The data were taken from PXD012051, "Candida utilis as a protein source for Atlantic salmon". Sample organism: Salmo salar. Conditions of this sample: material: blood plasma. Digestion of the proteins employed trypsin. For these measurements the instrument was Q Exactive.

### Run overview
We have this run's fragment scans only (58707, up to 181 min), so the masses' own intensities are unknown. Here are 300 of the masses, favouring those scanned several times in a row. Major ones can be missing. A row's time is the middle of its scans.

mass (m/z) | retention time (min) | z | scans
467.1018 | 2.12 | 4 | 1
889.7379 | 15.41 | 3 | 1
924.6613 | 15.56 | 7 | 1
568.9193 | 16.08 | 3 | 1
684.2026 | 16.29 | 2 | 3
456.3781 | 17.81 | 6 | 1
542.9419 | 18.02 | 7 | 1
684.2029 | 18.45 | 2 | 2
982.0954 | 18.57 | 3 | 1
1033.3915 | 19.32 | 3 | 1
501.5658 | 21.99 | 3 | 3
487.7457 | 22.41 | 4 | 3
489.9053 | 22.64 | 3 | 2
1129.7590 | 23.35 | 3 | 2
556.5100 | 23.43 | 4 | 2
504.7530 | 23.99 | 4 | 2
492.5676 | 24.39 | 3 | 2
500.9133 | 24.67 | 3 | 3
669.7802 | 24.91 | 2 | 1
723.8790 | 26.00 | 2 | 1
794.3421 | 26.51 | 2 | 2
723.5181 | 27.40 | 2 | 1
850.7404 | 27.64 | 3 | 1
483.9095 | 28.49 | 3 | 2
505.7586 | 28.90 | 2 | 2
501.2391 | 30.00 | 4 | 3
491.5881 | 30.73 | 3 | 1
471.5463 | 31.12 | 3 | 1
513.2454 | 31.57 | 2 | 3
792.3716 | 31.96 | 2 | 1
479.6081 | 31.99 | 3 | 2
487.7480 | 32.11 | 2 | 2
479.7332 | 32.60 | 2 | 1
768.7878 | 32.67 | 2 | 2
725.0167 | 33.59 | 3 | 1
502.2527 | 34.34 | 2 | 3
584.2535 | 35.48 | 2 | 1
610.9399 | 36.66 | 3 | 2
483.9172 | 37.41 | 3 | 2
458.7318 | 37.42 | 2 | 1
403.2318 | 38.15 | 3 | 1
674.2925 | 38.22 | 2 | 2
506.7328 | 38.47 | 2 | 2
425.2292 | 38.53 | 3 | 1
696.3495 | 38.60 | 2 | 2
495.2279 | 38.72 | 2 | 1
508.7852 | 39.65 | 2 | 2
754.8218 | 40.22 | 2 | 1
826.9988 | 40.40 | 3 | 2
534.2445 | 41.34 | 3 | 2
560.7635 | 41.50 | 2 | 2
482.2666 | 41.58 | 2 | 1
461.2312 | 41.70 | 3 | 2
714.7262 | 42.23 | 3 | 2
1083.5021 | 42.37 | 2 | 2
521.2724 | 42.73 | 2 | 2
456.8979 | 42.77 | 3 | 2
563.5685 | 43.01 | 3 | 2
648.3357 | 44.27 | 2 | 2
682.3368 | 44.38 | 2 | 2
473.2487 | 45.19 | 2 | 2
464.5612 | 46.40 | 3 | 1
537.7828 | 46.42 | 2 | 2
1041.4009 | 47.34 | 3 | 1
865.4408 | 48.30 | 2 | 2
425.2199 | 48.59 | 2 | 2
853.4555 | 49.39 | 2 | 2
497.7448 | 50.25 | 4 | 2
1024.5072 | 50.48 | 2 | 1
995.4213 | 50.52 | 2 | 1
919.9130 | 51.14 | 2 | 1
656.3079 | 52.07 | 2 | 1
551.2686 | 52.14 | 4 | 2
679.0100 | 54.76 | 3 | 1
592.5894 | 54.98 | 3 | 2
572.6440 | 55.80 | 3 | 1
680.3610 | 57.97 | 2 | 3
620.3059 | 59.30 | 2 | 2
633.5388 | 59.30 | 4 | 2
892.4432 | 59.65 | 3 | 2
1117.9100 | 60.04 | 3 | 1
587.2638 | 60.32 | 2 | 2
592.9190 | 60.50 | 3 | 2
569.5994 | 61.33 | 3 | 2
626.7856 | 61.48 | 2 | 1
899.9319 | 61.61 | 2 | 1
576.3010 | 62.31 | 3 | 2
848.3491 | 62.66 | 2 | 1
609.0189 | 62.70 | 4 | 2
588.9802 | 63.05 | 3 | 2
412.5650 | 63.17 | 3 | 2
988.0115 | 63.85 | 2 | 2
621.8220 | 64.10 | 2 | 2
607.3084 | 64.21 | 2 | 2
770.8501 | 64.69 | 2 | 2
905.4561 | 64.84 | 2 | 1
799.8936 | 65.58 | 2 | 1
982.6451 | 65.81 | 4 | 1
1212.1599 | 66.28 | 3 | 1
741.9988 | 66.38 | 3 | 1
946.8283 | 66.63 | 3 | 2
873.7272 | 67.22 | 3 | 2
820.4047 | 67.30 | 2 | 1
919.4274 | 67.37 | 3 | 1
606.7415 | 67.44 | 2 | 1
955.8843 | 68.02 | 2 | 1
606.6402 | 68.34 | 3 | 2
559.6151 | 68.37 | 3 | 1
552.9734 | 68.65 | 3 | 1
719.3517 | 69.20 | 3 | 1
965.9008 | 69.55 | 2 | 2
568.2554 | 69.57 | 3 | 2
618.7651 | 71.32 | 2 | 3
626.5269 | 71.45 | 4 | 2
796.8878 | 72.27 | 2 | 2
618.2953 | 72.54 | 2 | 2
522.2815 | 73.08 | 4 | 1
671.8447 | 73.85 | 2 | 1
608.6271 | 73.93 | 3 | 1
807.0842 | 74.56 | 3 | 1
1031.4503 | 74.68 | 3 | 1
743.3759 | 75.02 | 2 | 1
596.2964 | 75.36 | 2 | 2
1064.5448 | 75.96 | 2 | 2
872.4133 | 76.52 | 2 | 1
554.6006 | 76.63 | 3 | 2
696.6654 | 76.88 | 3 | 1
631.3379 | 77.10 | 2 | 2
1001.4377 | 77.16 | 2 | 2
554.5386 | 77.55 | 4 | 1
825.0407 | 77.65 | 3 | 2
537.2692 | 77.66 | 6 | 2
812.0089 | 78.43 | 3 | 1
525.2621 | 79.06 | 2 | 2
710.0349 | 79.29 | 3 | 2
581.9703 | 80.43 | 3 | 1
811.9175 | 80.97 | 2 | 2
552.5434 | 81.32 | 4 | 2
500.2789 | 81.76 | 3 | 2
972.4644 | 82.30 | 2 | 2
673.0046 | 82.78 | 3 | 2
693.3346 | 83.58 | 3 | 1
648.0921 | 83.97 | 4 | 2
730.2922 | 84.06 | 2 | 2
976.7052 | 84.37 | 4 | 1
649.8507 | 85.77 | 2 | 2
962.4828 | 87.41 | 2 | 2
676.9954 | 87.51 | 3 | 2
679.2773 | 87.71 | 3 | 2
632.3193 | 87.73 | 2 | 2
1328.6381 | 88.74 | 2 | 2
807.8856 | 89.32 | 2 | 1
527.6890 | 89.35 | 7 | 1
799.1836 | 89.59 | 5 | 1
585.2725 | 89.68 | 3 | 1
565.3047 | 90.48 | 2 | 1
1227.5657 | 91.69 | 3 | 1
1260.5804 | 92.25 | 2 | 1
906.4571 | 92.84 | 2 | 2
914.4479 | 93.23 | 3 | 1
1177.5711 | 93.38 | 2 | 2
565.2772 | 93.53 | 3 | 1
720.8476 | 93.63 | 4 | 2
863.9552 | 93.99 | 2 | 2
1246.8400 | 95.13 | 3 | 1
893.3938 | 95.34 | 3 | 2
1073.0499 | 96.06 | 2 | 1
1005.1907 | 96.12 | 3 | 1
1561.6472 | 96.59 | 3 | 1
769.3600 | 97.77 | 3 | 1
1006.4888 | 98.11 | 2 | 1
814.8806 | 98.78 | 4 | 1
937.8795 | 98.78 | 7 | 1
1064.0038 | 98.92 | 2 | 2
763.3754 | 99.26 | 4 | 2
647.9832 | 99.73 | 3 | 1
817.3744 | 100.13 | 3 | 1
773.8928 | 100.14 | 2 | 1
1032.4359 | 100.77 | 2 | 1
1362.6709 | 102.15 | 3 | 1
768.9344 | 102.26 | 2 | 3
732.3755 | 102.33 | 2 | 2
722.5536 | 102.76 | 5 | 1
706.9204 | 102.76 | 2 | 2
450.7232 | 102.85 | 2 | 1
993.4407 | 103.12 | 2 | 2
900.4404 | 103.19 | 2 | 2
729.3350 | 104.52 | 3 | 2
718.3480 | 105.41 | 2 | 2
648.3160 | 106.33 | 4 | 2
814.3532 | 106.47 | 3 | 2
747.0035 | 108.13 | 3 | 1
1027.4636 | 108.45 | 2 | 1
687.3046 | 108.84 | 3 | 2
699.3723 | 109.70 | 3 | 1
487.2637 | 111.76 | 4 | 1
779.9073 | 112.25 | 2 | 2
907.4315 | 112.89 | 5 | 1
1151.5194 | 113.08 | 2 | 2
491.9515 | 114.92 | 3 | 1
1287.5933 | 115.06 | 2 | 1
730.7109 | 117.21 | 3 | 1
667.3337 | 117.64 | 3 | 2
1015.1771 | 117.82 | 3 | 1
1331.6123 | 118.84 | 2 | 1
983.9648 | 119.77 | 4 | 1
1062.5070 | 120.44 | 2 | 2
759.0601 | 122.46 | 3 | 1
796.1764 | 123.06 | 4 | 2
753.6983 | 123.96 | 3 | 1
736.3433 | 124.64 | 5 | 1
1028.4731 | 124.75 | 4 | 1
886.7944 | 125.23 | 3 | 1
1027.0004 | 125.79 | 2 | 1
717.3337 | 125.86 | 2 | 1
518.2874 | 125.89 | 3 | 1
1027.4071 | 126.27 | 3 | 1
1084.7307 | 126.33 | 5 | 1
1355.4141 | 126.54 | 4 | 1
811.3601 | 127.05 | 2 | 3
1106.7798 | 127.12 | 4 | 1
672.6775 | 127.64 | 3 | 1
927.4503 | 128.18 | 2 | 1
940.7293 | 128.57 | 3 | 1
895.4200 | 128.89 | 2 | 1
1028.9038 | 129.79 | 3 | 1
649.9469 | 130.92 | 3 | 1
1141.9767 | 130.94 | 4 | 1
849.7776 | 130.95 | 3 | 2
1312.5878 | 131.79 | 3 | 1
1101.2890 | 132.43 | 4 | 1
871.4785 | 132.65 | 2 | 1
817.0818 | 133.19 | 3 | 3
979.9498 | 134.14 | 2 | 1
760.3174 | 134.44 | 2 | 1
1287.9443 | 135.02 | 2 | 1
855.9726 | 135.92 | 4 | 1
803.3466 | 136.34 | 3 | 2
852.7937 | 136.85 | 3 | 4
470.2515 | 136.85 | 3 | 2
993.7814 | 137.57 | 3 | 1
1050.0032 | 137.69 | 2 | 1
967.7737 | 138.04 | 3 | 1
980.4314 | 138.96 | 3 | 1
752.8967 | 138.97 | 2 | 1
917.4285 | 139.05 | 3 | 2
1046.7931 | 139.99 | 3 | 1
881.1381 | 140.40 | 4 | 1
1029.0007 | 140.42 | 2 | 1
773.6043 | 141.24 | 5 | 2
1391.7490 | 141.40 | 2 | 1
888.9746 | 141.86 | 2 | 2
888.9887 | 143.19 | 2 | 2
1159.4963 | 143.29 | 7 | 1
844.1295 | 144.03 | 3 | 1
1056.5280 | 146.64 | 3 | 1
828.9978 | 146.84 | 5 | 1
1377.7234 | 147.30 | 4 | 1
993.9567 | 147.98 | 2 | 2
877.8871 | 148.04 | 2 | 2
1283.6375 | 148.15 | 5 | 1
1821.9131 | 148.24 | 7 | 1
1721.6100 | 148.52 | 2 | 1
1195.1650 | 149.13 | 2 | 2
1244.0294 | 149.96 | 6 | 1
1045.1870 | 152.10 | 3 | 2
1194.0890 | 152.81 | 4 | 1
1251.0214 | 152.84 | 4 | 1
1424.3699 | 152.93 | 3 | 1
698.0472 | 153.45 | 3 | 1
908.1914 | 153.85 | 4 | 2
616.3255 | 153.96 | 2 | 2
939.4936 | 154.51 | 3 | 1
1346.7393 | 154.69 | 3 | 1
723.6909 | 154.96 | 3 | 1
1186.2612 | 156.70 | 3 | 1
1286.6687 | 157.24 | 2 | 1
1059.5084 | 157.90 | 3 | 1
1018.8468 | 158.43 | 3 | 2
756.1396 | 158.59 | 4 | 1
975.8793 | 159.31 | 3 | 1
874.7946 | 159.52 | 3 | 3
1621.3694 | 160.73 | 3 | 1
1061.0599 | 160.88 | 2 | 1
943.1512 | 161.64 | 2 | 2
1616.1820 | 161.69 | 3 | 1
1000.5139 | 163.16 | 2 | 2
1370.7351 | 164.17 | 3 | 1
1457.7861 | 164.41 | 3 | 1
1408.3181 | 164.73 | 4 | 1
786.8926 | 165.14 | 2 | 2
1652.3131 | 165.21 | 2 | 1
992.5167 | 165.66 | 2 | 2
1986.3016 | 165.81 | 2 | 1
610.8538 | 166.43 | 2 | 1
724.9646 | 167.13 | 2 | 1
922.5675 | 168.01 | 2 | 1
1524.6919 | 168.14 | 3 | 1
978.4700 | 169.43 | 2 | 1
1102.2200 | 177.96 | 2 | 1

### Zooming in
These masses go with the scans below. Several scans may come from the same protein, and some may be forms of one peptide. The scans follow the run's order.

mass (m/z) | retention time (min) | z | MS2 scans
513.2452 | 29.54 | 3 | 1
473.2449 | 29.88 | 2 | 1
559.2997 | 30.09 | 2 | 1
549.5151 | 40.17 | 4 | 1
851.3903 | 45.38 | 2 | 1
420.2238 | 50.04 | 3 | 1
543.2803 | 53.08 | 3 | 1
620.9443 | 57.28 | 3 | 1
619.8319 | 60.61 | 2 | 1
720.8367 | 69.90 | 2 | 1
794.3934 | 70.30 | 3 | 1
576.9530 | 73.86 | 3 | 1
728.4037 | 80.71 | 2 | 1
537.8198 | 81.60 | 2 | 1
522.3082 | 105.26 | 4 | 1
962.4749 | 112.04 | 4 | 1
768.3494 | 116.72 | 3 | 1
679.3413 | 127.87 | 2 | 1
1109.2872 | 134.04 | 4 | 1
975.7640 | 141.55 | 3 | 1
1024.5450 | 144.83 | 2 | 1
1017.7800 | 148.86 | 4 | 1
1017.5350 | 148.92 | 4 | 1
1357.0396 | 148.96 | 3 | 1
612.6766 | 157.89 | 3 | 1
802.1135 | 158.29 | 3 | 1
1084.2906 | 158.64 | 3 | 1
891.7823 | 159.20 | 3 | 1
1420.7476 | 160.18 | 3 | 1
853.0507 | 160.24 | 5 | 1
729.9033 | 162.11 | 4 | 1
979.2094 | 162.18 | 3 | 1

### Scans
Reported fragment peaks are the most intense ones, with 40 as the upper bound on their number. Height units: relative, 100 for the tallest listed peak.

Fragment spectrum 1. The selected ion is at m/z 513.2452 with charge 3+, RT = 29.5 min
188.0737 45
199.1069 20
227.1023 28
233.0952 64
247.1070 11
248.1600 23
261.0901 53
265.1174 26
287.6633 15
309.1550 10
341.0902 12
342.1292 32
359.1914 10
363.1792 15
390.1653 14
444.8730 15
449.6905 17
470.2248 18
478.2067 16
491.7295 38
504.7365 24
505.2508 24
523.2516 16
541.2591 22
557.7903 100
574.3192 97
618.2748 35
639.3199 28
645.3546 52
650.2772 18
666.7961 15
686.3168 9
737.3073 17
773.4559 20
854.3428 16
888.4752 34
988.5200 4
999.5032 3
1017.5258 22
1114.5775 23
Assignments: internal-PT = 199.1069; internal-PE = 227.1023; a2 = 233.0952; y2 = 248.1600; b2 = 261.0901; y5^2 = 287.6633; internal-PED = 342.1292; y3-17 = 359.1914; internal-EYP = 390.1653; internal-PEDK = 470.2248; internal-PEDKA = 541.2591; y10^2 = 557.7903; y5 = 574.3192; y11^2 = 639.3199; y6 = 645.3546; y7 = 773.4559; y8 = 888.4752; y9-18 = 999.5032; y9 = 1017.5258; y10 = 1114.5775
Proposed sequence: MEYPEDKAPTQTK [secure]
From: Apolipoprotein B-100 (apoba, A0A1S3SQ44)

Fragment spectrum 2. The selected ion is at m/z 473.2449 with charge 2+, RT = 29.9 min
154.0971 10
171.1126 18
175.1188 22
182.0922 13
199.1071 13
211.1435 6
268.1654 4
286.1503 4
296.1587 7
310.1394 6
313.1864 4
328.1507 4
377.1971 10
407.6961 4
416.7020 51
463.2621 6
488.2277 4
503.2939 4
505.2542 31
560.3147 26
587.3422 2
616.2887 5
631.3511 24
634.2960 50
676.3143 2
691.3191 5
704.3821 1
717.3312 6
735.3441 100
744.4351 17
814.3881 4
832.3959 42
Assignments: internal-PT-28 = 171.1126; y1 = 175.1188; internal-PT = 199.1071; b2 = 211.1435; internal-PTE-18 = 310.1394; internal-PTE = 328.1507; y3 = 377.1971; y7-18^2 = 407.6961; y7^2 = 416.7020; y4-17 = 488.2277; y4 = 505.2542; y5-18 = 616.2887; y5 = 634.2960; y6-18 = 717.3312; y6 = 735.3441; y7-18 = 814.3881; y7 = 832.3959
Proposed sequence: IPTEQMAR [secure]
From: Apolipoprotein B-100 (apoba, A0A1S3SQ44)
Likely co-fragmented peptide: QALAGSIQR, charge 2, m/z 472.27; its peaks: b3 = 313.1864; y4 = 503.2939; y5 = 560.3147; y6 = 631.3511; y7 = 744.4351

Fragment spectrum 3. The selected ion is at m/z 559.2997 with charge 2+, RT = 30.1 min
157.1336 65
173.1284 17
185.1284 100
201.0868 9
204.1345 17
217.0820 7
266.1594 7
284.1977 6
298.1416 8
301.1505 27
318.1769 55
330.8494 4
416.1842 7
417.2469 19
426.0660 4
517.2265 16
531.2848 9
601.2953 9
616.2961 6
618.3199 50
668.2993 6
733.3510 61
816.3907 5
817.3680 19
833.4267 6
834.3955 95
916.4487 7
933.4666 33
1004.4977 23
Assignments: a2 = 157.1336; b2 = 185.1284; y2 = 204.1345; internal-TD = 217.0820; b3 = 284.1977; y3-17 = 301.1505; y3 = 318.1769; y4 = 417.2469; y5 = 531.2848; y6-17 = 601.2953; y6 = 618.3199; y7 = 733.3510; y8-18 = 816.3907; y8-17 = 817.3680; y8 = 834.3955; y9-17 = 916.4487; y9 = 933.4666; y10 = 1004.4977
Proposed sequence: LAVTDSNVNGK [probable]
From: Apolipoprotein B-100 (apoba, A0A1S3SQ44)

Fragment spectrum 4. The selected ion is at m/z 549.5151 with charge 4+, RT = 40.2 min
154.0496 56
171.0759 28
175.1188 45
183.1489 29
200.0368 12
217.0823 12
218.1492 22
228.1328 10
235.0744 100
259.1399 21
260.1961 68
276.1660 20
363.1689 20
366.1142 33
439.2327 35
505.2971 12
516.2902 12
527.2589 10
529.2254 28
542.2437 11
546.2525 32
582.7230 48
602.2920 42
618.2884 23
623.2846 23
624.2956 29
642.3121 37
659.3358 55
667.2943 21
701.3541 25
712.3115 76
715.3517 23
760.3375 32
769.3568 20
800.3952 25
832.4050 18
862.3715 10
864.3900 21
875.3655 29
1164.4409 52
Assignments: y2 = 260.1961; b5-17 = 529.2254; b5 = 546.2525; y10-18^2 = 623.2846; b6-17 = 642.3121; b6 = 659.3358; y11^2 = 712.3115; y12-17^2 = 760.3375
Proposed sequence: SKTDNLIC[+57.0215]EDTSYRHDIK [uncertain]
From: Apolipoprotein B-100 (apoba, A0A1S3SQ44), if the peptide is right

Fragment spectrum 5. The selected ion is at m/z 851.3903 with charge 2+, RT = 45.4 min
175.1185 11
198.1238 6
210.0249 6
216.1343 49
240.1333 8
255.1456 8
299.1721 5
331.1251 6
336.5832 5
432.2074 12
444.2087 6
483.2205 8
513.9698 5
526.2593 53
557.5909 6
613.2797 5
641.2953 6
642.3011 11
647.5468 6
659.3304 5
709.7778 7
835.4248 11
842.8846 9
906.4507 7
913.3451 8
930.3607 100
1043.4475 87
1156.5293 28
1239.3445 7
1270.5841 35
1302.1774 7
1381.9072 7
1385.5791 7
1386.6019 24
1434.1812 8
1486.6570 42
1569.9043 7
Assignments: y1 = 175.1185; b2-18 = 198.1238; b2 = 216.1343; b3-18 = 299.1721; internal-TDN = 331.1251; b4 = 432.2074; internal-TDNL = 444.2087; y4 = 526.2593; y5 = 641.2953; b6-17 = 642.3011; b6 = 659.3304; precursor-17^2 = 842.8846; y7-17 = 913.3451; y7 = 930.3607; y8 = 1043.4475; y9 = 1156.5293; y10 = 1270.5841; y11 = 1385.5791; y12 = 1486.6570
Proposed sequence: SKTDNLIC[+57.0215]EDTSYR [secure]
From: Apolipoprotein B-100 (apoba, A0A1S3SQ44)

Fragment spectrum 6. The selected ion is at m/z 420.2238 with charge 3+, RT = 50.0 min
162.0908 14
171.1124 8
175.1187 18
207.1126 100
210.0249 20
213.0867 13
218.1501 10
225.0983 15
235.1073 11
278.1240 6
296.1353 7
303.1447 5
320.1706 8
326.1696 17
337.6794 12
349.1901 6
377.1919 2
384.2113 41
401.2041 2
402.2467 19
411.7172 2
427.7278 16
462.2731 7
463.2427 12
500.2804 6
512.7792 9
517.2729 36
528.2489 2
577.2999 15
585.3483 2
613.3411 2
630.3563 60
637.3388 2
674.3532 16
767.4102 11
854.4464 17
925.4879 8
Assignments: internal-VA = 171.1124; y1 = 175.1187; a2 = 207.1126; internal-SH = 225.0983; b2 = 235.1073; internal-ASH-18 = 278.1240; internal-ASH = 296.1353; y6^2 = 384.2113; y3 = 402.2467; y7^2 = 427.7278; y8^2 = 463.2427; y9^2 = 512.7792; y4 = 517.2729; y5 = 630.3563; y6 = 767.4102; y7 = 854.4464; y8 = 925.4879
Proposed sequence: SFVASHLDNIR [secure]
From: Apolipoprotein B-100 (apoba, A0A1S3SQ44)

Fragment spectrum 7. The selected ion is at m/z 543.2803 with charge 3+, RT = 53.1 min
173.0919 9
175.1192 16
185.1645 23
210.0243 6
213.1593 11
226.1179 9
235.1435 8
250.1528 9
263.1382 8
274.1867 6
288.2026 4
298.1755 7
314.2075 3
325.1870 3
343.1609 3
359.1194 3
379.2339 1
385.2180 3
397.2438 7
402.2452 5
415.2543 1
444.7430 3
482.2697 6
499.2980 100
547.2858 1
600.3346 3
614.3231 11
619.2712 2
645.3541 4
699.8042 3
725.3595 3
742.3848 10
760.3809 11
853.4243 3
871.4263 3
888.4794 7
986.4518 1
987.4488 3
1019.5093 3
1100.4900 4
Assignments: y1 = 175.1192; a2 = 185.1645; b2 = 213.1593; internal-PQ = 226.1179; y4^2 = 250.1528; y2 = 274.1867; b3 = 314.2075; internal-PQV = 325.1870; internal-LND = 343.1609; internal-NDE = 359.1194; y3-17 = 385.2180; b4-18 = 397.2438; y3 = 402.2452; b4 = 415.2543; y4-17 = 482.2697; y4 = 499.2980; y5 = 614.3231; y6-17 = 725.3595; y6 = 742.3848; y7 = 871.4263; y8 = 986.4518; y9 = 1100.4900
Proposed sequence: VITTLNDEQDPQVR [secure]
From: Apolipoprotein B-100 (apoba, A0A1S3SQ44)

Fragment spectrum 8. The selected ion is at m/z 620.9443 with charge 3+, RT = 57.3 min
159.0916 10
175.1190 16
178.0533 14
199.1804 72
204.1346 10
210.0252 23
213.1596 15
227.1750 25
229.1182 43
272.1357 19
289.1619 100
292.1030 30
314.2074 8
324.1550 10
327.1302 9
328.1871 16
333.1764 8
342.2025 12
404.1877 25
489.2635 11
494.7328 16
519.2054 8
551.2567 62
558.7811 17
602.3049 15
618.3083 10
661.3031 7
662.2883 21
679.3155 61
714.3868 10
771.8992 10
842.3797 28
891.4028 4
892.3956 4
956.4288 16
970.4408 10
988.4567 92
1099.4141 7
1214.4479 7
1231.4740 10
Assignments: y1 = 175.1190; a2 = 199.1804; b2 = 227.1750; y2-17 = 272.1357; y2 = 289.1619; b3 = 314.2074; y3 = 404.1877; y4 = 551.2567; y5-18 = 661.3031; y5-17 = 662.2883; y5 = 679.3155; y6 = 842.3797; y7 = 956.4288; y9-17 = 1214.4479; y9 = 1231.4740
Proposed sequence: LISSTQDC[+57.0215]NYQFDNR [secure]
From: Apolipoprotein B-100 (apoba, A0A1S3SQ44)

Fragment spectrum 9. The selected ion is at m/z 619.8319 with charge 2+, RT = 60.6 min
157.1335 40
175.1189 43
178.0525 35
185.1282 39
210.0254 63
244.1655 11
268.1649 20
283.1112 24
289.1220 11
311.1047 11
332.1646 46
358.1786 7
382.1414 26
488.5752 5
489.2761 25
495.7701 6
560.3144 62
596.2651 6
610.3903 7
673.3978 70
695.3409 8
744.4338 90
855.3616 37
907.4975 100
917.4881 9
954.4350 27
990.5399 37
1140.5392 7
Assignments: a2 = 157.1335; y1 = 175.1189; b2 = 185.1282; b3-64 = 268.1649; internal-M[+15.9949]Y-28 = 283.1112; internal-M[+15.9949]Y = 311.1047; b3 = 332.1646; internal-M[+15.9949]YA = 382.1414; y4 = 489.2761; y5 = 560.3144; y6 = 673.3978; y7 = 744.4338; y8 = 907.4975; y9-64 = 990.5399
Proposed sequence: AIM[+15.9949]YALANTVR [secure]
From: Apolipoprotein B-100 (apoba, A0A1S3SQ44)

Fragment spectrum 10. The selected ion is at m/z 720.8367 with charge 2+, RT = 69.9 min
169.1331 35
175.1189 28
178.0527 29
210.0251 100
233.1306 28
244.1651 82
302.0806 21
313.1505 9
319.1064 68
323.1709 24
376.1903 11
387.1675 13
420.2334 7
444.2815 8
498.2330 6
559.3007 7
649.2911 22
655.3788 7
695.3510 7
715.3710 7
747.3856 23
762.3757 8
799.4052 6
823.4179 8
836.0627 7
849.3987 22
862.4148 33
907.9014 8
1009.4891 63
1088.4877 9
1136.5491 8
Assignments: y2 = 244.1651; b3-17 = 302.0806; b3 = 319.1064; y4 = 444.2815; y7 = 747.3856; y8 = 862.4148; y9 = 1009.4891
Proposed sequence: GNM[+15.9949]IFDSTDSLPK [secure]
From: Apolipoprotein B-100 (apoba, A0A1S3SQ44)

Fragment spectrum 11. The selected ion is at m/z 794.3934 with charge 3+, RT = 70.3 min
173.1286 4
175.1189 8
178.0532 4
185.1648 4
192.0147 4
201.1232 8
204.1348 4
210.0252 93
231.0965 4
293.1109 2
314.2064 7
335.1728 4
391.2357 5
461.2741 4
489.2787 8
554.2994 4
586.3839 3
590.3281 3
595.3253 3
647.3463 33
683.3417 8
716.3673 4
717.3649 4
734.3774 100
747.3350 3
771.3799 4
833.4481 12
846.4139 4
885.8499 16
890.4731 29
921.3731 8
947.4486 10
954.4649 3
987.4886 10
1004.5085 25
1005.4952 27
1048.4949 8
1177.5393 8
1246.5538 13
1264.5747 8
Assignments: internal-SI-28 = 173.1286; y1 = 175.1189; internal-SI = 201.1232; internal-TE = 231.0965; internal-YE = 293.1109; b3 = 391.2357; y4 = 489.2787; b4 = 554.2994; y5 = 590.3281; y6 = 647.3463; b5 = 683.3417; y7-18 = 716.3673; y7-17 = 717.3649; y7 = 734.3774; y8 = 833.4481; b6 = 846.4139; y9 = 890.4731; b7 = 947.4486; y10-17 = 987.4886; y10 = 1004.5085; b8 = 1048.4949; b9 = 1177.5393; b10-18 = 1246.5538; b10 = 1264.5747
Proposed sequence: KYVYEYTTESINGVSGTSNLR [secure]
From: Apolipoprotein B-100 (apoba, A0A1S3SQ44)

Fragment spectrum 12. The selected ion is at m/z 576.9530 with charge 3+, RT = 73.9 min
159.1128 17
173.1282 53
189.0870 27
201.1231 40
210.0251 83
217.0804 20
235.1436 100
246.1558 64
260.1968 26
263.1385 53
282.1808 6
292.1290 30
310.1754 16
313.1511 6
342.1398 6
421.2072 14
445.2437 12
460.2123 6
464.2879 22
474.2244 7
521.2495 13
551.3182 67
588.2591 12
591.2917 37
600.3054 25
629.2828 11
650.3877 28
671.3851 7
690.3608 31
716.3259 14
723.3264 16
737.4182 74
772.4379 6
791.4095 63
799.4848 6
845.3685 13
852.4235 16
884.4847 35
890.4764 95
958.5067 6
Assignments: a2 = 189.0870; b2 = 217.0804; y2 = 260.1968; internal-SGF = 292.1290; internal-FSVS = 421.2072; y4 = 464.2879; b4 = 474.2244; y5 = 551.3182; b5 = 588.2591; y6 = 650.3877; b6 = 716.3259; y7 = 737.4182; b7 = 845.3685; y8 = 884.4847
Proposed sequence: SEKENQEFSVSGFLK [secure]
From: Apolipoprotein B-100 (apoba, A0A1S3SQ44)

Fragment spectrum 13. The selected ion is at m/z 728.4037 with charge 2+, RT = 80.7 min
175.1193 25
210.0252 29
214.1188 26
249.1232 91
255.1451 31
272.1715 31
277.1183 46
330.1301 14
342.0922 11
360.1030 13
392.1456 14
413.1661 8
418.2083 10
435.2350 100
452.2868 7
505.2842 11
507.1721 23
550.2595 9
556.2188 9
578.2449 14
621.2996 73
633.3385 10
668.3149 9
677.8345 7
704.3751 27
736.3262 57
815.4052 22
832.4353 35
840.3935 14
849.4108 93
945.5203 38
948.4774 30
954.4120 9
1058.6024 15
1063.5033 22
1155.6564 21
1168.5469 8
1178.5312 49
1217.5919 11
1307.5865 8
Assignments: b2 = 214.1188; y4 = 505.2842; y5 = 633.3385; y6 = 704.3751; y7-17 = 815.4052; y7 = 832.4353; y8 = 945.5203; y9 = 1058.6024; y10 = 1155.6564
Proposed sequence: VNSPLIQAQNMIK [secure]
From: Apolipoprotein B-100 (apoba, A0A1S3SQ44)
Likely co-fragmented peptide: FEDDVLDADYPR, charge 2, m/z 727.83; its peaks: y1 = 175.1193; y2 = 272.1715; b2 = 277.1183; b3 = 392.1456; y3 = 435.2350; b4 = 507.1721; y4 = 550.2595; y5 = 621.2996; y6 = 736.3262; y7 = 849.4108; y8 = 948.4774; y9 = 1063.5033; y10 = 1178.5312

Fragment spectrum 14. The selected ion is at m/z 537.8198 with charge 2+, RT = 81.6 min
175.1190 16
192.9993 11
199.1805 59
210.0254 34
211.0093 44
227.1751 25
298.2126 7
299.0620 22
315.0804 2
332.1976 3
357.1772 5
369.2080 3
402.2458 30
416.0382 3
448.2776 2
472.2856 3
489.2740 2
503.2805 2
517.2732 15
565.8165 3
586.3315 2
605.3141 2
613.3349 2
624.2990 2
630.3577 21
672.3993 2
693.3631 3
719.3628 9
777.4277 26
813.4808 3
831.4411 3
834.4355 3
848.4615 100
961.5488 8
Assignments: y1 = 175.1190; a2 = 199.1805; b2 = 227.1751; b3 = 298.2126; internal-IAF = 332.1976; internal-IDQ = 357.1772; y3 = 402.2458; y4 = 517.2732; y5-17 = 613.3349; y5 = 630.3577; y6 = 777.4277; y7-17 = 831.4411; y7 = 848.4615; y8 = 961.5488
Proposed sequence: IIAFIDQVR [secure]
From: Apolipoprotein B-100 (apoba, A0A1S3SQ44)

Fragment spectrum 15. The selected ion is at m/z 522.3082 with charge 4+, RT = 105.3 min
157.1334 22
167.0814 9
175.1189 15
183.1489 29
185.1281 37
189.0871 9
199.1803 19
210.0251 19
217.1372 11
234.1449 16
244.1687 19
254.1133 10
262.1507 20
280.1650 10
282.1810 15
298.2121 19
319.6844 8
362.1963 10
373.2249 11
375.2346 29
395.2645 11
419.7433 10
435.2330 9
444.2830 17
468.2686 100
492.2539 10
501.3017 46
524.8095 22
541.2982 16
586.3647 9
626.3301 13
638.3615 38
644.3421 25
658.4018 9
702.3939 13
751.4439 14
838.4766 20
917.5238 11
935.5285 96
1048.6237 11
Assignments: internal-LA-28 = 157.1334; internal-LA = 185.1281; y2 = 234.1449; y8^3 = 280.1650; internal-PLA = 282.1810; internal-LAL = 298.2121; y6^2 = 319.6844; b7-18^2 = 362.1963; b3 = 373.2249; internal-PLAL = 395.2645; y8^2 = 419.7433; internal-PSLH = 435.2330; y4 = 444.2830; y9^2 = 468.2686; internal-PSLHG = 492.2539; y5 = 501.3017; y10^2 = 524.8095; b6-18 = 626.3301; y6 = 638.3615; b6 = 644.3421; y7 = 751.4439; y8 = 838.4766; y9-18 = 917.5238; y9 = 935.5285; y10 = 1048.6237
Proposed sequence: MKLPSSPLALLPSLHGPLSK [secure]
From: Apolipoprotein B-100 (apoba, A0A1S3SQ44)

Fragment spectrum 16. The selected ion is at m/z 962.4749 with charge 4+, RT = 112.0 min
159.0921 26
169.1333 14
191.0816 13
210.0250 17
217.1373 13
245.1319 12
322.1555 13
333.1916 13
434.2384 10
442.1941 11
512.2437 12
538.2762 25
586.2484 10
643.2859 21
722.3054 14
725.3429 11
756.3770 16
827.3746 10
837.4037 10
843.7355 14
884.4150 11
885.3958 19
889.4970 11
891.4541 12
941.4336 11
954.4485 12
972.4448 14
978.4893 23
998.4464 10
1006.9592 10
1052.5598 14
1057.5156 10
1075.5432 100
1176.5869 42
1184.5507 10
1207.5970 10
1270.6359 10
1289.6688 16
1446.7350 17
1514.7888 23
Assignments: Imm-W = 159.0921; internal-ML-28 = 217.1373; internal-ML = 245.1319; y2 = 333.1916; y3 = 434.2384; internal-PSEQ = 442.1941; b5 = 512.2437; y9^2 = 538.2762; b6 = 643.2859; b7 = 756.3770; b15^2 = 827.3746; y7 = 891.4541; b17^2 = 941.4336; b9-18 = 954.4485; b9 = 972.4448; y8 = 978.4893; b18^2 = 998.4464; y9-18 = 1057.5156; y9 = 1075.5432; y10 = 1176.5869; b21-18^2 = 1184.5507; y23-18^2 = 1270.6359; y11 = 1289.6688
Proposed sequence: ATTTHMLESWESAAHLDNKFDGLLTPSEQSLTWK with an M+2 precursor [probable]
From: Apolipoprotein B-100 (apoba, A0A1S3SQ44)

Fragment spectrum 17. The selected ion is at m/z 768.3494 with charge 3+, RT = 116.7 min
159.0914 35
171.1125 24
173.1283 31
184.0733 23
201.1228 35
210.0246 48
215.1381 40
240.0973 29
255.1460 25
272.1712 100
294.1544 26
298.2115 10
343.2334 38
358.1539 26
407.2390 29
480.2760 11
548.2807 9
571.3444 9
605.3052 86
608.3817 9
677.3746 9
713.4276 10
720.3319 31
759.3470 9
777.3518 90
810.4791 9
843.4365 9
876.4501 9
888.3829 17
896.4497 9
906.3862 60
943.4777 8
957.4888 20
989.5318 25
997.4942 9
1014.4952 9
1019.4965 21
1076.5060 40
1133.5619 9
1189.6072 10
Assignments: internal-GI = 171.1125; y2-17 = 255.1460; y2 = 272.1712; y5-18^2 = 294.1544; y4 = 548.2807; y5 = 605.3052; y6 = 720.3319; y7-18 = 759.3470; y7 = 777.3518; y8-18 = 888.3829; y8 = 906.3862; y9 = 1019.4965; y10 = 1076.5060
Proposed sequence: AFGYNSDMLEVGIEGN[+0.9840]GFEPR [probable]
From: Apolipoprotein B-100 (apoba, A0A1S3SQ44)

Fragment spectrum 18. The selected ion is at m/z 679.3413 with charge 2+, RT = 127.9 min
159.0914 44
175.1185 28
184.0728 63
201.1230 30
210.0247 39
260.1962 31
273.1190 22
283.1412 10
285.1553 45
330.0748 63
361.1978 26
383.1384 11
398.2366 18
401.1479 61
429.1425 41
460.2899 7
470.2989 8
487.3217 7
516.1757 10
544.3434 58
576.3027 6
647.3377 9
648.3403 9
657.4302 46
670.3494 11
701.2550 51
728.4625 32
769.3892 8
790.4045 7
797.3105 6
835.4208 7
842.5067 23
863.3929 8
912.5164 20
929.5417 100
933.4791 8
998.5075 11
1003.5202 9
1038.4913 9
Assignments: y2 = 260.1962; internal-SNA = 273.1190; internal-LGN = 285.1553; b3 = 330.0748; internal-LGNI = 398.2366; a4 = 401.1479; b4 = 429.1425; y4-17 = 470.2989; y4 = 487.3217; b5 = 516.1757; y5 = 544.3434; y6 = 657.4302; b7 = 701.2550; y7 = 728.4625; b8-17 = 797.3105; y8 = 842.5067; y9-17 = 912.5164; y9 = 929.5417
Proposed sequence: C[+39.9949]DAVSNALGNILK [favoured]
From: Apolipoprotein B-100 (apoba, A0A1S3SQ44), if the peptide is right

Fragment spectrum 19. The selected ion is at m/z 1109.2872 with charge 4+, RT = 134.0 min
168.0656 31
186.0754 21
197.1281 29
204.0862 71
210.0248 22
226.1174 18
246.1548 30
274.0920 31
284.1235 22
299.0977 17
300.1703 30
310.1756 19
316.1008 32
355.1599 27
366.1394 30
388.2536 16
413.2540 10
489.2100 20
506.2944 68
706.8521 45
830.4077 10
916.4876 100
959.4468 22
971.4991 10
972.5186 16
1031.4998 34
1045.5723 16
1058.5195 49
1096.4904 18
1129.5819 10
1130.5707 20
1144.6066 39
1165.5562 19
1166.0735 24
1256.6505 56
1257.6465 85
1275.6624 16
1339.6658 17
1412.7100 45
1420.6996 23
Assignments: y2 = 310.1756; internal-PQE = 355.1599; b4 = 489.2100; y4 = 506.2944; b7 = 830.4077; y8 = 916.4876; b8 = 959.4468; y9 = 1031.4998; b9 = 1058.5195; y10 = 1144.6066
Proposed sequence: VTC[+57.0215]QVELEVPQEC[+57.0215]SFVLHTADC[+57.0215]ALSEVSVIDPQGQPVYK with an M+2 precursor [uncertain]
From: Apolipoprotein B-100 (apoba, A0A1S3SQ44), if the peptide is right

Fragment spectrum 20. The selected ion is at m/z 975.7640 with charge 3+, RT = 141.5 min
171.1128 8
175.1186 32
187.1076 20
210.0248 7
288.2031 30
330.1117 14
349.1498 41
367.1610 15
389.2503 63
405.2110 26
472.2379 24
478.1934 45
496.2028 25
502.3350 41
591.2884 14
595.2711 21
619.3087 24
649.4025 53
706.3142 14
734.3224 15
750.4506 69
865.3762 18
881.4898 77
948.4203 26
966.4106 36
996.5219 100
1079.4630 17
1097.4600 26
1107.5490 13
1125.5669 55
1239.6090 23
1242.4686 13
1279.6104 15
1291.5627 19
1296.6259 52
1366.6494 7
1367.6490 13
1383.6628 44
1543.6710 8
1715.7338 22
Assignments: internal-LG = 171.1128; y1 = 175.1186; a2 = 187.1076; y2 = 288.2031; b6-17^2 = 367.1610; y3 = 389.2503; internal-KEF = 405.2110; b4 = 472.2379; y4 = 502.3350; b5 = 619.3087; y5 = 649.4025; y6 = 750.4506; b7 = 865.3762; y7 = 881.4898; b8-18 = 948.4203; y8 = 996.5219; b9-18 = 1079.4630; b9 = 1097.4600; y9-18 = 1107.5490; y9 = 1125.5669; y10 = 1239.6090; y11-17 = 1279.6104; y11 = 1296.6259; y12 = 1383.6628; y15 = 1715.7338
Proposed sequence: DVKEFMDTMLGDC[+57.0215]SGNEDMTFLTLR [secure]
From: Apolipoprotein B-100 (apoba, A0A1S3SQ44)

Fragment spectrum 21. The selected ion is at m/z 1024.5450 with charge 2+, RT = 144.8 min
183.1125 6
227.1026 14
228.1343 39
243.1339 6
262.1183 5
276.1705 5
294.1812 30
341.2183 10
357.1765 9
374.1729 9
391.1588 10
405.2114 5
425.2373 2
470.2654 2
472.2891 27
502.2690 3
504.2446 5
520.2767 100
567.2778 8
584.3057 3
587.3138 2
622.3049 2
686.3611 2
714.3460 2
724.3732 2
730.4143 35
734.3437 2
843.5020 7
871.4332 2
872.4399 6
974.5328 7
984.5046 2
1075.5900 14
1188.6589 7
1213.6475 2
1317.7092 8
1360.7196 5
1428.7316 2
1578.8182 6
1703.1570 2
Assignments: internal-PE = 227.1026; b2 = 228.1343; internal-LE = 243.1339; internal-NF = 262.1183; y2-18 = 276.1705; y2 = 294.1812; b3 = 341.2183; internal-NLE = 357.1765; internal-PEF = 374.1729; internal-ENF = 391.1588; y3-18 = 405.2114; b4 = 470.2654; y4-18 = 502.2690; internal-LENF = 504.2446; y4 = 520.2767; b5-17 = 567.2778; b5 = 584.3057; b6-17 = 714.3460; y12-17^2 = 724.3732; y6 = 730.4143; y7 = 843.5020; y8 = 974.5328; y9 = 1075.5900; y10 = 1188.6589; y11 = 1317.7092; y13 = 1578.8182
Proposed sequence: LNLENFEITMLPIPEFK [secure]
From: Apolipoprotein B-100 (apoba, A0A1S3SQ44)

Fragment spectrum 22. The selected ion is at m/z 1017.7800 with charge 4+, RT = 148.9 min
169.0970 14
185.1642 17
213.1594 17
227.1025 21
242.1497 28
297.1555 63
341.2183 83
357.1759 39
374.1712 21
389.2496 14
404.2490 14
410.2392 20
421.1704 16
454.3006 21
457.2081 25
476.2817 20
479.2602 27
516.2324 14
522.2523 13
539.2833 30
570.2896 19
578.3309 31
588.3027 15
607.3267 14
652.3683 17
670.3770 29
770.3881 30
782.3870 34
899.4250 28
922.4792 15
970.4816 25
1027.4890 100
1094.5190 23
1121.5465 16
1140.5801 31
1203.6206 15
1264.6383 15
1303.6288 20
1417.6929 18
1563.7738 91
Assignments: b2 = 242.1497; internal-PAQ = 297.1555; b3 = 357.1759; internal-PEF = 374.1712; y3 = 404.2490; internal-IPAQ = 410.2392; b5-18 = 539.2833; internal-PEFTI = 588.3027; b6-18 = 652.3683; b6 = 670.3770; y13^2 = 782.3870; y7 = 922.4792; y10 = 1264.6383; y13 = 1563.7738
Proposed sequence: LQDISIPAQISVPEFTILSSYTVPAMNIDFEEIKEK with an M+2 precursor [uncertain]
From: Apolipoprotein B-100 (apoba, A0A1S3SQ44), if the peptide is right

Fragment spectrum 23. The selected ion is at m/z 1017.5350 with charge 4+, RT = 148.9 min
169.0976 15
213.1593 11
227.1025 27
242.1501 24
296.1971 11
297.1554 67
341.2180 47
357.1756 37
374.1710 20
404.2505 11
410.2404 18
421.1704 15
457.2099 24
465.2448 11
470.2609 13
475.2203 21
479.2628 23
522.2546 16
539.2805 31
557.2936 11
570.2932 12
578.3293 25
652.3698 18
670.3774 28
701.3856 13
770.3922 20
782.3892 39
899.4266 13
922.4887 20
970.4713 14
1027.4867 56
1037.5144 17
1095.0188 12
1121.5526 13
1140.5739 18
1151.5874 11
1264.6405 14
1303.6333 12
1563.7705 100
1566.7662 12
Assignments: b2 = 242.1501; internal-PAQ = 297.1554; b3 = 357.1756; internal-PEF = 374.1710; y3 = 404.2505; internal-IPAQ = 410.2404; b4 = 470.2609; internal-PEFT = 475.2203; b5-18 = 539.2805; b5 = 557.2936; b6-18 = 652.3698; b6 = 670.3774; internal-PEFTIL = 701.3856; y13^2 = 782.3892; y7 = 922.4887; y8 = 1037.5144; y10 = 1264.6405; y13 = 1563.7705
Proposed sequence: LQDISIPAQISVPEFTILSSYTVPAMNIDFEEIKEK with an M+1 precursor [probable]
From: Apolipoprotein B-100 (apoba, A0A1S3SQ44)

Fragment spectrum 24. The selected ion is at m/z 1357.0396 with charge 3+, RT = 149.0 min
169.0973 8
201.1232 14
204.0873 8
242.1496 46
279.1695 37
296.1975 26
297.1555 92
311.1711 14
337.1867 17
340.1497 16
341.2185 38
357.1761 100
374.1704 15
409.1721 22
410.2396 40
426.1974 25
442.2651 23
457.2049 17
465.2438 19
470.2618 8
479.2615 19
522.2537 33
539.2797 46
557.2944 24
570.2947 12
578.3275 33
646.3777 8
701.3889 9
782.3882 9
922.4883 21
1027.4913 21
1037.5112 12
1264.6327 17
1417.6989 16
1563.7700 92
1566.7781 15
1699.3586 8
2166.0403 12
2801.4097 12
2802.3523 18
Assignments: internal-PA = 169.0973; internal-IS = 201.1232; b2 = 242.1496; internal-PAQ = 297.1555; b3-17 = 340.1497; b3 = 357.1761; internal-PEF = 374.1704; internal-IPAQ = 410.2396; a4 = 442.2651; b4 = 470.2618; b5-18 = 539.2797; b5 = 557.2944; y5 = 646.3777; internal-PEFTIL = 701.3889; y13^2 = 782.3882; y7 = 922.4883; y8 = 1037.5112; y10 = 1264.6327; y13 = 1563.7700; y24 = 2801.4097
Proposed sequence: LQDISIPAQISVPEFTILSSYTVPAMNIDFEEIKEK with an M+3 precursor [favoured]; LQDISIPAQ[+0.9840]ISVPEFTILSSYTVPAMNIDFEEIKEK with an M+2 precursor [outside chance]
From: Apolipoprotein B-100 (apoba, A0A1S3SQ44)

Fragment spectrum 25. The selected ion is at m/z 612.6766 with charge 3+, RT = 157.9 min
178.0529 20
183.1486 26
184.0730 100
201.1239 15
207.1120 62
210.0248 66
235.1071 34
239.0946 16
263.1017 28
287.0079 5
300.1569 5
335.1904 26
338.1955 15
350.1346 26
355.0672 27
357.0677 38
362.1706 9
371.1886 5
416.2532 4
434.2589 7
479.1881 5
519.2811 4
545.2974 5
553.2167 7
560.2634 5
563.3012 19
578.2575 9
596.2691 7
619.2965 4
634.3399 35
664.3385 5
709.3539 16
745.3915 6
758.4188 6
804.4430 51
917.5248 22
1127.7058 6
Assignments: internal-VT = 201.1239; a2 = 207.1120; b2 = 235.1071; internal-FD = 263.1017; internal-AEV = 300.1569; y3 = 335.1904; b3 = 350.1346; internal-DFV = 362.1706; internal-GLAE = 371.1886; y4-18 = 416.2532; y4 = 434.2589; b4-18 = 479.1881; y5-18 = 545.2974; y5 = 563.3012; b5-18 = 578.2575; b5 = 596.2691; y6 = 634.3399; b6 = 709.3539; y8 = 804.4430; y9 = 917.5248
Proposed sequence: SFDFVLPLLGLAEVTSK [secure]
From: Apolipoprotein B-100 (apoba, A0A1S3SQ44)

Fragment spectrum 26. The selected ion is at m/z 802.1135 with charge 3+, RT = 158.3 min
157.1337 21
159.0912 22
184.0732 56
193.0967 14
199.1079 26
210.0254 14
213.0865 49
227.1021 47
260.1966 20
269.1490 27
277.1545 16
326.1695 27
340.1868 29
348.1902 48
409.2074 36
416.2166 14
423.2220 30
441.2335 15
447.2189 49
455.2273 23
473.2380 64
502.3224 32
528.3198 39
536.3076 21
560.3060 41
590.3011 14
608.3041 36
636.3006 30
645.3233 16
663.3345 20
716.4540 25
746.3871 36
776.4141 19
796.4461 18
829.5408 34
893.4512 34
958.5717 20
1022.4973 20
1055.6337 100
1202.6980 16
Assignments: a2 = 157.1337; y2 = 260.1966; internal-DLP = 326.1695; internal-PEI = 340.1868; b3 = 348.1902; internal-PEIT = 441.2335; y4 = 502.3224; y9^2 = 528.3198; b6-18 = 645.3233; b6 = 663.3345; y6 = 716.4540; b7 = 776.4141; precursor-17^3 = 796.4461; y7 = 829.5408; y8 = 958.5717; y9 = 1055.6337; y10 = 1202.6980
Proposed sequence: ALYLSDLPDLTFPEITILEIK [secure]
From: Apolipoprotein B-100 (apoba, A0A1S3SQ44)

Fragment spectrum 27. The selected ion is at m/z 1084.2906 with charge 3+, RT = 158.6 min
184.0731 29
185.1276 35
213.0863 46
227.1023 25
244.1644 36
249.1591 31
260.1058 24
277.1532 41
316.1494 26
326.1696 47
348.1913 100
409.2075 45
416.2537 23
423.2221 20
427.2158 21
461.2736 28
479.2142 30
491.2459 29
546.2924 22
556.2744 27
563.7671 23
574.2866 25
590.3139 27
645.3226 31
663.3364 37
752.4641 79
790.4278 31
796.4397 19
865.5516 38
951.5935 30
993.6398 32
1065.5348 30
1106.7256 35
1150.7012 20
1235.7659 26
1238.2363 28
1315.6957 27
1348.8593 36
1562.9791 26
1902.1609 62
Relative to scan 26, the neutral mass is about 846.53 Da heavier. The peaks in common include that scan's b3 and b6. Moved by the same mass, divided by the ion's charge: that scan's y2 to 1106.7256 (y10 here), y4 to 1348.8593 (y12 here), y6 to 1562.9791 (y14 here), y9 to 1902.1609 (y17 here), y9^2 to 951.5935 (y17^2 here).
Assignments: b2 = 185.1276; internal-PD = 213.0863; internal-PE = 227.1023; y2 = 244.1644; internal-LY-28 = 249.1591; internal-LY = 277.1532; internal-LSD = 316.1494; internal-DLP = 326.1696; b3 = 348.1913; internal-PDLT = 427.2158; b4 = 461.2736; internal-YLSD = 479.2142; internal-PDLTF = 574.2866; b6-18 = 645.3226; b6 = 663.3364; y7 = 752.4641; y8 = 865.5516; y17^2 = 951.5935; y9 = 993.6398; y10 = 1106.7256; y11 = 1235.7659; y22^2 = 1238.2363; y12 = 1348.8593; y14 = 1562.9791; y17 = 1902.1609
Proposed sequence: ALYLSDLPDLTFPEITILEIKLPAINLPK [secure]
From: Apolipoprotein B-100 (apoba, A0A1S3SQ44)

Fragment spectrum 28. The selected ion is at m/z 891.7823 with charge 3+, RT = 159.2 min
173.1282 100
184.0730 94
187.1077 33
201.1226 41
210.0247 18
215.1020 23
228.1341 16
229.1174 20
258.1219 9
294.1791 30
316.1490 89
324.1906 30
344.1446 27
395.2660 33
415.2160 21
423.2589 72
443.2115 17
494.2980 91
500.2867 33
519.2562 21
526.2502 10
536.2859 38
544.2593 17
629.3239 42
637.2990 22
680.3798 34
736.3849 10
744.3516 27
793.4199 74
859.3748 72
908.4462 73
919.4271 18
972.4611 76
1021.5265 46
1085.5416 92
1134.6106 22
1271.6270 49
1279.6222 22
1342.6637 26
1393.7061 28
Assignments: a2 = 173.1282; internal-DV-28 = 187.1077; b2 = 201.1226; internal-DV = 215.1020; internal-IN = 228.1341; internal-ID = 229.1174; y2 = 294.1791; b3 = 316.1490; internal-DVE = 344.1446; b4 = 415.2160; internal-DVEV = 443.2115; y4-17 = 519.2562; b5-18 = 526.2502; y4 = 536.2859; b5 = 544.2593; y6 = 736.3849; y7 = 793.4199; y8 = 908.4462; b8-18 = 919.4271; y9 = 1021.5265; y10 = 1134.6106; b11 = 1279.6222; y12 = 1393.7061
Proposed sequence: SIDVEVMYDKVMQLLDGSINQFK with an M+1 precursor [secure]
From: Apolipoprotein B-100 (apoba, A0A1S3SQ44)

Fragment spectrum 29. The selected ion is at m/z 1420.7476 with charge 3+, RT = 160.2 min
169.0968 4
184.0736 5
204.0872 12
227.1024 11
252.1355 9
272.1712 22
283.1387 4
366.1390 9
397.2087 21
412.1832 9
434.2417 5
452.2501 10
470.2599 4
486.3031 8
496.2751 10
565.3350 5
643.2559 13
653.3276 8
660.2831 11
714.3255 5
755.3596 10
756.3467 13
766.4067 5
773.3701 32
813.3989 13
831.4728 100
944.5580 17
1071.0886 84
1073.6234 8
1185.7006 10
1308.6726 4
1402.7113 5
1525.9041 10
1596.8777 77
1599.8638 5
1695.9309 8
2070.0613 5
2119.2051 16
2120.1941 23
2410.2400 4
Assignments: internal-PA = 169.0968; internal-PE = 227.1024; y2 = 272.1712; internal-PAN = 283.1387; internal-PAID = 397.2087; internal-PANE = 412.1832; internal-ELNI = 470.2599; y4 = 486.3031; internal-PAIDV = 496.2751; b6-17 = 643.2559; internal-PANEIQ = 653.3276; b6 = 660.2831; internal-PEIGWM = 714.3255; b7-18 = 755.3596; b7-17 = 756.3467; b7 = 773.3701; y7 = 831.4728; y8 = 944.5580; y10 = 1185.7006; y14 = 1596.8777; y15 = 1695.9309; y18 = 2070.0613
Proposed sequence: SSEELNIPATLSIPAIDVPEIGWMVPANEIQIPTFTIPR with an M+1 precursor [probable]
From: Apolipoprotein B-100 (apoba, A0A1S3SQ44)

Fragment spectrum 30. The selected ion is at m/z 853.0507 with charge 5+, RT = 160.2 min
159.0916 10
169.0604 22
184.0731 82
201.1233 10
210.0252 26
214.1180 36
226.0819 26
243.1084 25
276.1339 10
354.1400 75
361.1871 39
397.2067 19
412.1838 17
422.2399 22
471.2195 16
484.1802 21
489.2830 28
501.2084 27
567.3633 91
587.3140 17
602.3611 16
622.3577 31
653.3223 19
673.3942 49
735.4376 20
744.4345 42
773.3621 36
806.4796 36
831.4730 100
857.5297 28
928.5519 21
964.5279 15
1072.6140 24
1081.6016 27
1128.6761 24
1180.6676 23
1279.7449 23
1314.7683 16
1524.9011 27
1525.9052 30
Assignments: -
Proposed sequence: no peptide assigned

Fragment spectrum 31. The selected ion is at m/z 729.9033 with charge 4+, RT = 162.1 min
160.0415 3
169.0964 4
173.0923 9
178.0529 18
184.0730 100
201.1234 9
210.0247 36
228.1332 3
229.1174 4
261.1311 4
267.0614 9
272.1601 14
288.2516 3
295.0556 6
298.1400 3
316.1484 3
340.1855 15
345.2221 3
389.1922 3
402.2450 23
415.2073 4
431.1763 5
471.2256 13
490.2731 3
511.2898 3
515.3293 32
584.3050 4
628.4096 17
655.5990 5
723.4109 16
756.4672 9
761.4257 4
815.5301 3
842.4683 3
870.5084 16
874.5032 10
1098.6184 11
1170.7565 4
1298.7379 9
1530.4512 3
Assignments: b2 = 173.0923; internal-IGG = 228.1332; b3 = 272.1601; internal-SLD-18 = 298.1400; internal-SLD = 316.1484; y3 = 345.2221; y4 = 402.2450; b6-18 = 511.2898; y5 = 515.3293; y6 = 628.4096; y7 = 756.4672; b9 = 842.4683; y8 = 870.5084; y10 = 1098.6184; y12 = 1298.7379
Proposed sequence: TAVVSALEAMQQYIISLDINQLIGGLR [probable]
From: Apolipoprotein B-100 (apoba, A0A1S3SQ44)

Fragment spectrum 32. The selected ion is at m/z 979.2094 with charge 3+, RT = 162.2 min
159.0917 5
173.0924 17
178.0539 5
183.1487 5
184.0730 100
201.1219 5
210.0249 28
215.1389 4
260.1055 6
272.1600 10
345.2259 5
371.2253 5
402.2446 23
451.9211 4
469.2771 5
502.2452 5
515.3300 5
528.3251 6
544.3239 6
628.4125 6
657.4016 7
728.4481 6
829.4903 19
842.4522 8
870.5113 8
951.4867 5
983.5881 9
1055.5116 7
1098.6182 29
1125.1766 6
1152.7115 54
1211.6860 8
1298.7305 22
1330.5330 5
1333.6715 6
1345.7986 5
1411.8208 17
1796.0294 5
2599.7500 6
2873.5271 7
Assignments: b2 = 173.0924; b3 = 272.1600; y3 = 345.2259; b4 = 371.2253; y4 = 402.2446; internal-INQL = 469.2771; y5 = 515.3300; y6 = 628.4125; b9 = 842.4522; y8 = 870.5113; y9 = 983.5881; y10 = 1098.6182; y12 = 1298.7305; y13 = 1411.8208
Proposed sequence: TAVVSALEAM[+15.9949]QQYIISLDINQLIGGLR with an M+3 precursor [probable]
From: Apolipoprotein B-100 (apoba, A0A1S3SQ44)

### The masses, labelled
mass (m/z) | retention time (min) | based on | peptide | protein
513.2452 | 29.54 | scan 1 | MEYPEDKAPTQTK | apoba
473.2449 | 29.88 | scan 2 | IPTEQMAR | apoba
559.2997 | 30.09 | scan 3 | LAVTDSNVNGK | apoba
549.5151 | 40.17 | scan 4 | SKTDNLIC[+57.0215]EDTSYRHDIK (uncertain) | apoba, if the peptide is right
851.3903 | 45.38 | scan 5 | SKTDNLIC[+57.0215]EDTSYR | apoba
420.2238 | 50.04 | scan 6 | SFVASHLDNIR | apoba
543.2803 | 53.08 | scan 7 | VITTLNDEQDPQVR | apoba
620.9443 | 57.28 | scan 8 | LISSTQDC[+57.0215]NYQFDNR | apoba
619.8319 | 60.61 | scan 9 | AIM[+15.9949]YALANTVR | apoba
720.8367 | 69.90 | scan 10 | GNM[+15.9949]IFDSTDSLPK | apoba
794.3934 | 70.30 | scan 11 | KYVYEYTTESINGVSGTSNLR | apoba
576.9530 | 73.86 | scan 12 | SEKENQEFSVSGFLK | apoba
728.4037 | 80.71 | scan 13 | VNSPLIQAQNMIK | apoba
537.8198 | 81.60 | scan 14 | IIAFIDQVR | apoba
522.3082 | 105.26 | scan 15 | MKLPSSPLALLPSLHGPLSK | apoba
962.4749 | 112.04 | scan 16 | ATTTHMLESWESAAHLDNKFDGLLTPSEQSLTWK with an M+2 precursor | apoba
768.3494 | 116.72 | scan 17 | AFGYNSDMLEVGIEGN[+0.9840]GFEPR | apoba
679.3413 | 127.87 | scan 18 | C[+39.9949]DAVSNALGNILK (uncertain) | apoba, if the peptide is right
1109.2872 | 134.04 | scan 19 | VTC[+57.0215]QVELEVPQEC[+57.0215]SFVLHTADC[+57.0215]ALSEVSVIDPQGQPVYK with an M+2 precursor (uncertain) | apoba, if the peptide is right
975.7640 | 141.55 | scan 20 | DVKEFMDTMLGDC[+57.0215]SGNEDMTFLTLR | apoba
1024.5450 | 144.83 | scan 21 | LNLENFEITMLPIPEFK | apoba
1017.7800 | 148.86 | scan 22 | LQDISIPAQISVPEFTILSSYTVPAMNIDFEEIKEK with an M+2 precursor (uncertain) | apoba, if the peptide is right
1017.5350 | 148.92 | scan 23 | LQDISIPAQISVPEFTILSSYTVPAMNIDFEEIKEK with an M+1 precursor | apoba
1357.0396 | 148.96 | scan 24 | LQDISIPAQISVPEFTILSSYTVPAMNIDFEEIKEK with an M+3 precursor (uncertain) | apoba
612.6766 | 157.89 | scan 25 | SFDFVLPLLGLAEVTSK | apoba
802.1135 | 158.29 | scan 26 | ALYLSDLPDLTFPEITILEIK | apoba
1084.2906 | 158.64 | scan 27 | ALYLSDLPDLTFPEITILEIKLPAINLPK | apoba
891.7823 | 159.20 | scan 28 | SIDVEVMYDKVMQLLDGSINQFK with an M+1 precursor | apoba
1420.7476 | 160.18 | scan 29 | SSEELNIPATLSIPAIDVPEIGWMVPANEIQIPTFTIPR with an M+1 precursor | apoba
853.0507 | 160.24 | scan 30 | no label | -
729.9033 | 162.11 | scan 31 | TAVVSALEAMQQYIISLDINQLIGGLR | apoba
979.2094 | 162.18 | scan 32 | TAVVSALEAM[+15.9949]QQYIISLDINQLIGGLR with an M+3 precursor | apoba

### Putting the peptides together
- Scans 1, 2, 3, 5, 6, 7, 8, 9, 10, 11, 12, 13, 14, 15, 16, 17, 20, 21, 23, 24, 25, 26, 27, 28, 29, 31 and 32: 25 peptides of Apolipoprotein B-100 (apoba, A0A1S3SQ44). These scans cover residues 43-63, 206-240, 298-310, 428-438, 451-475, 564-588, 634-646, 656-676, 1059-1069, 1267-1322, 1483-1495, 1729-1742, 1910-1943, 1990-2004, 2031-2057, 2252-2259, 2330-2352, 2561-2605 and 2623-2668 of its 4369 residues. Scans 4, 18, 19 and 22 may belong here too.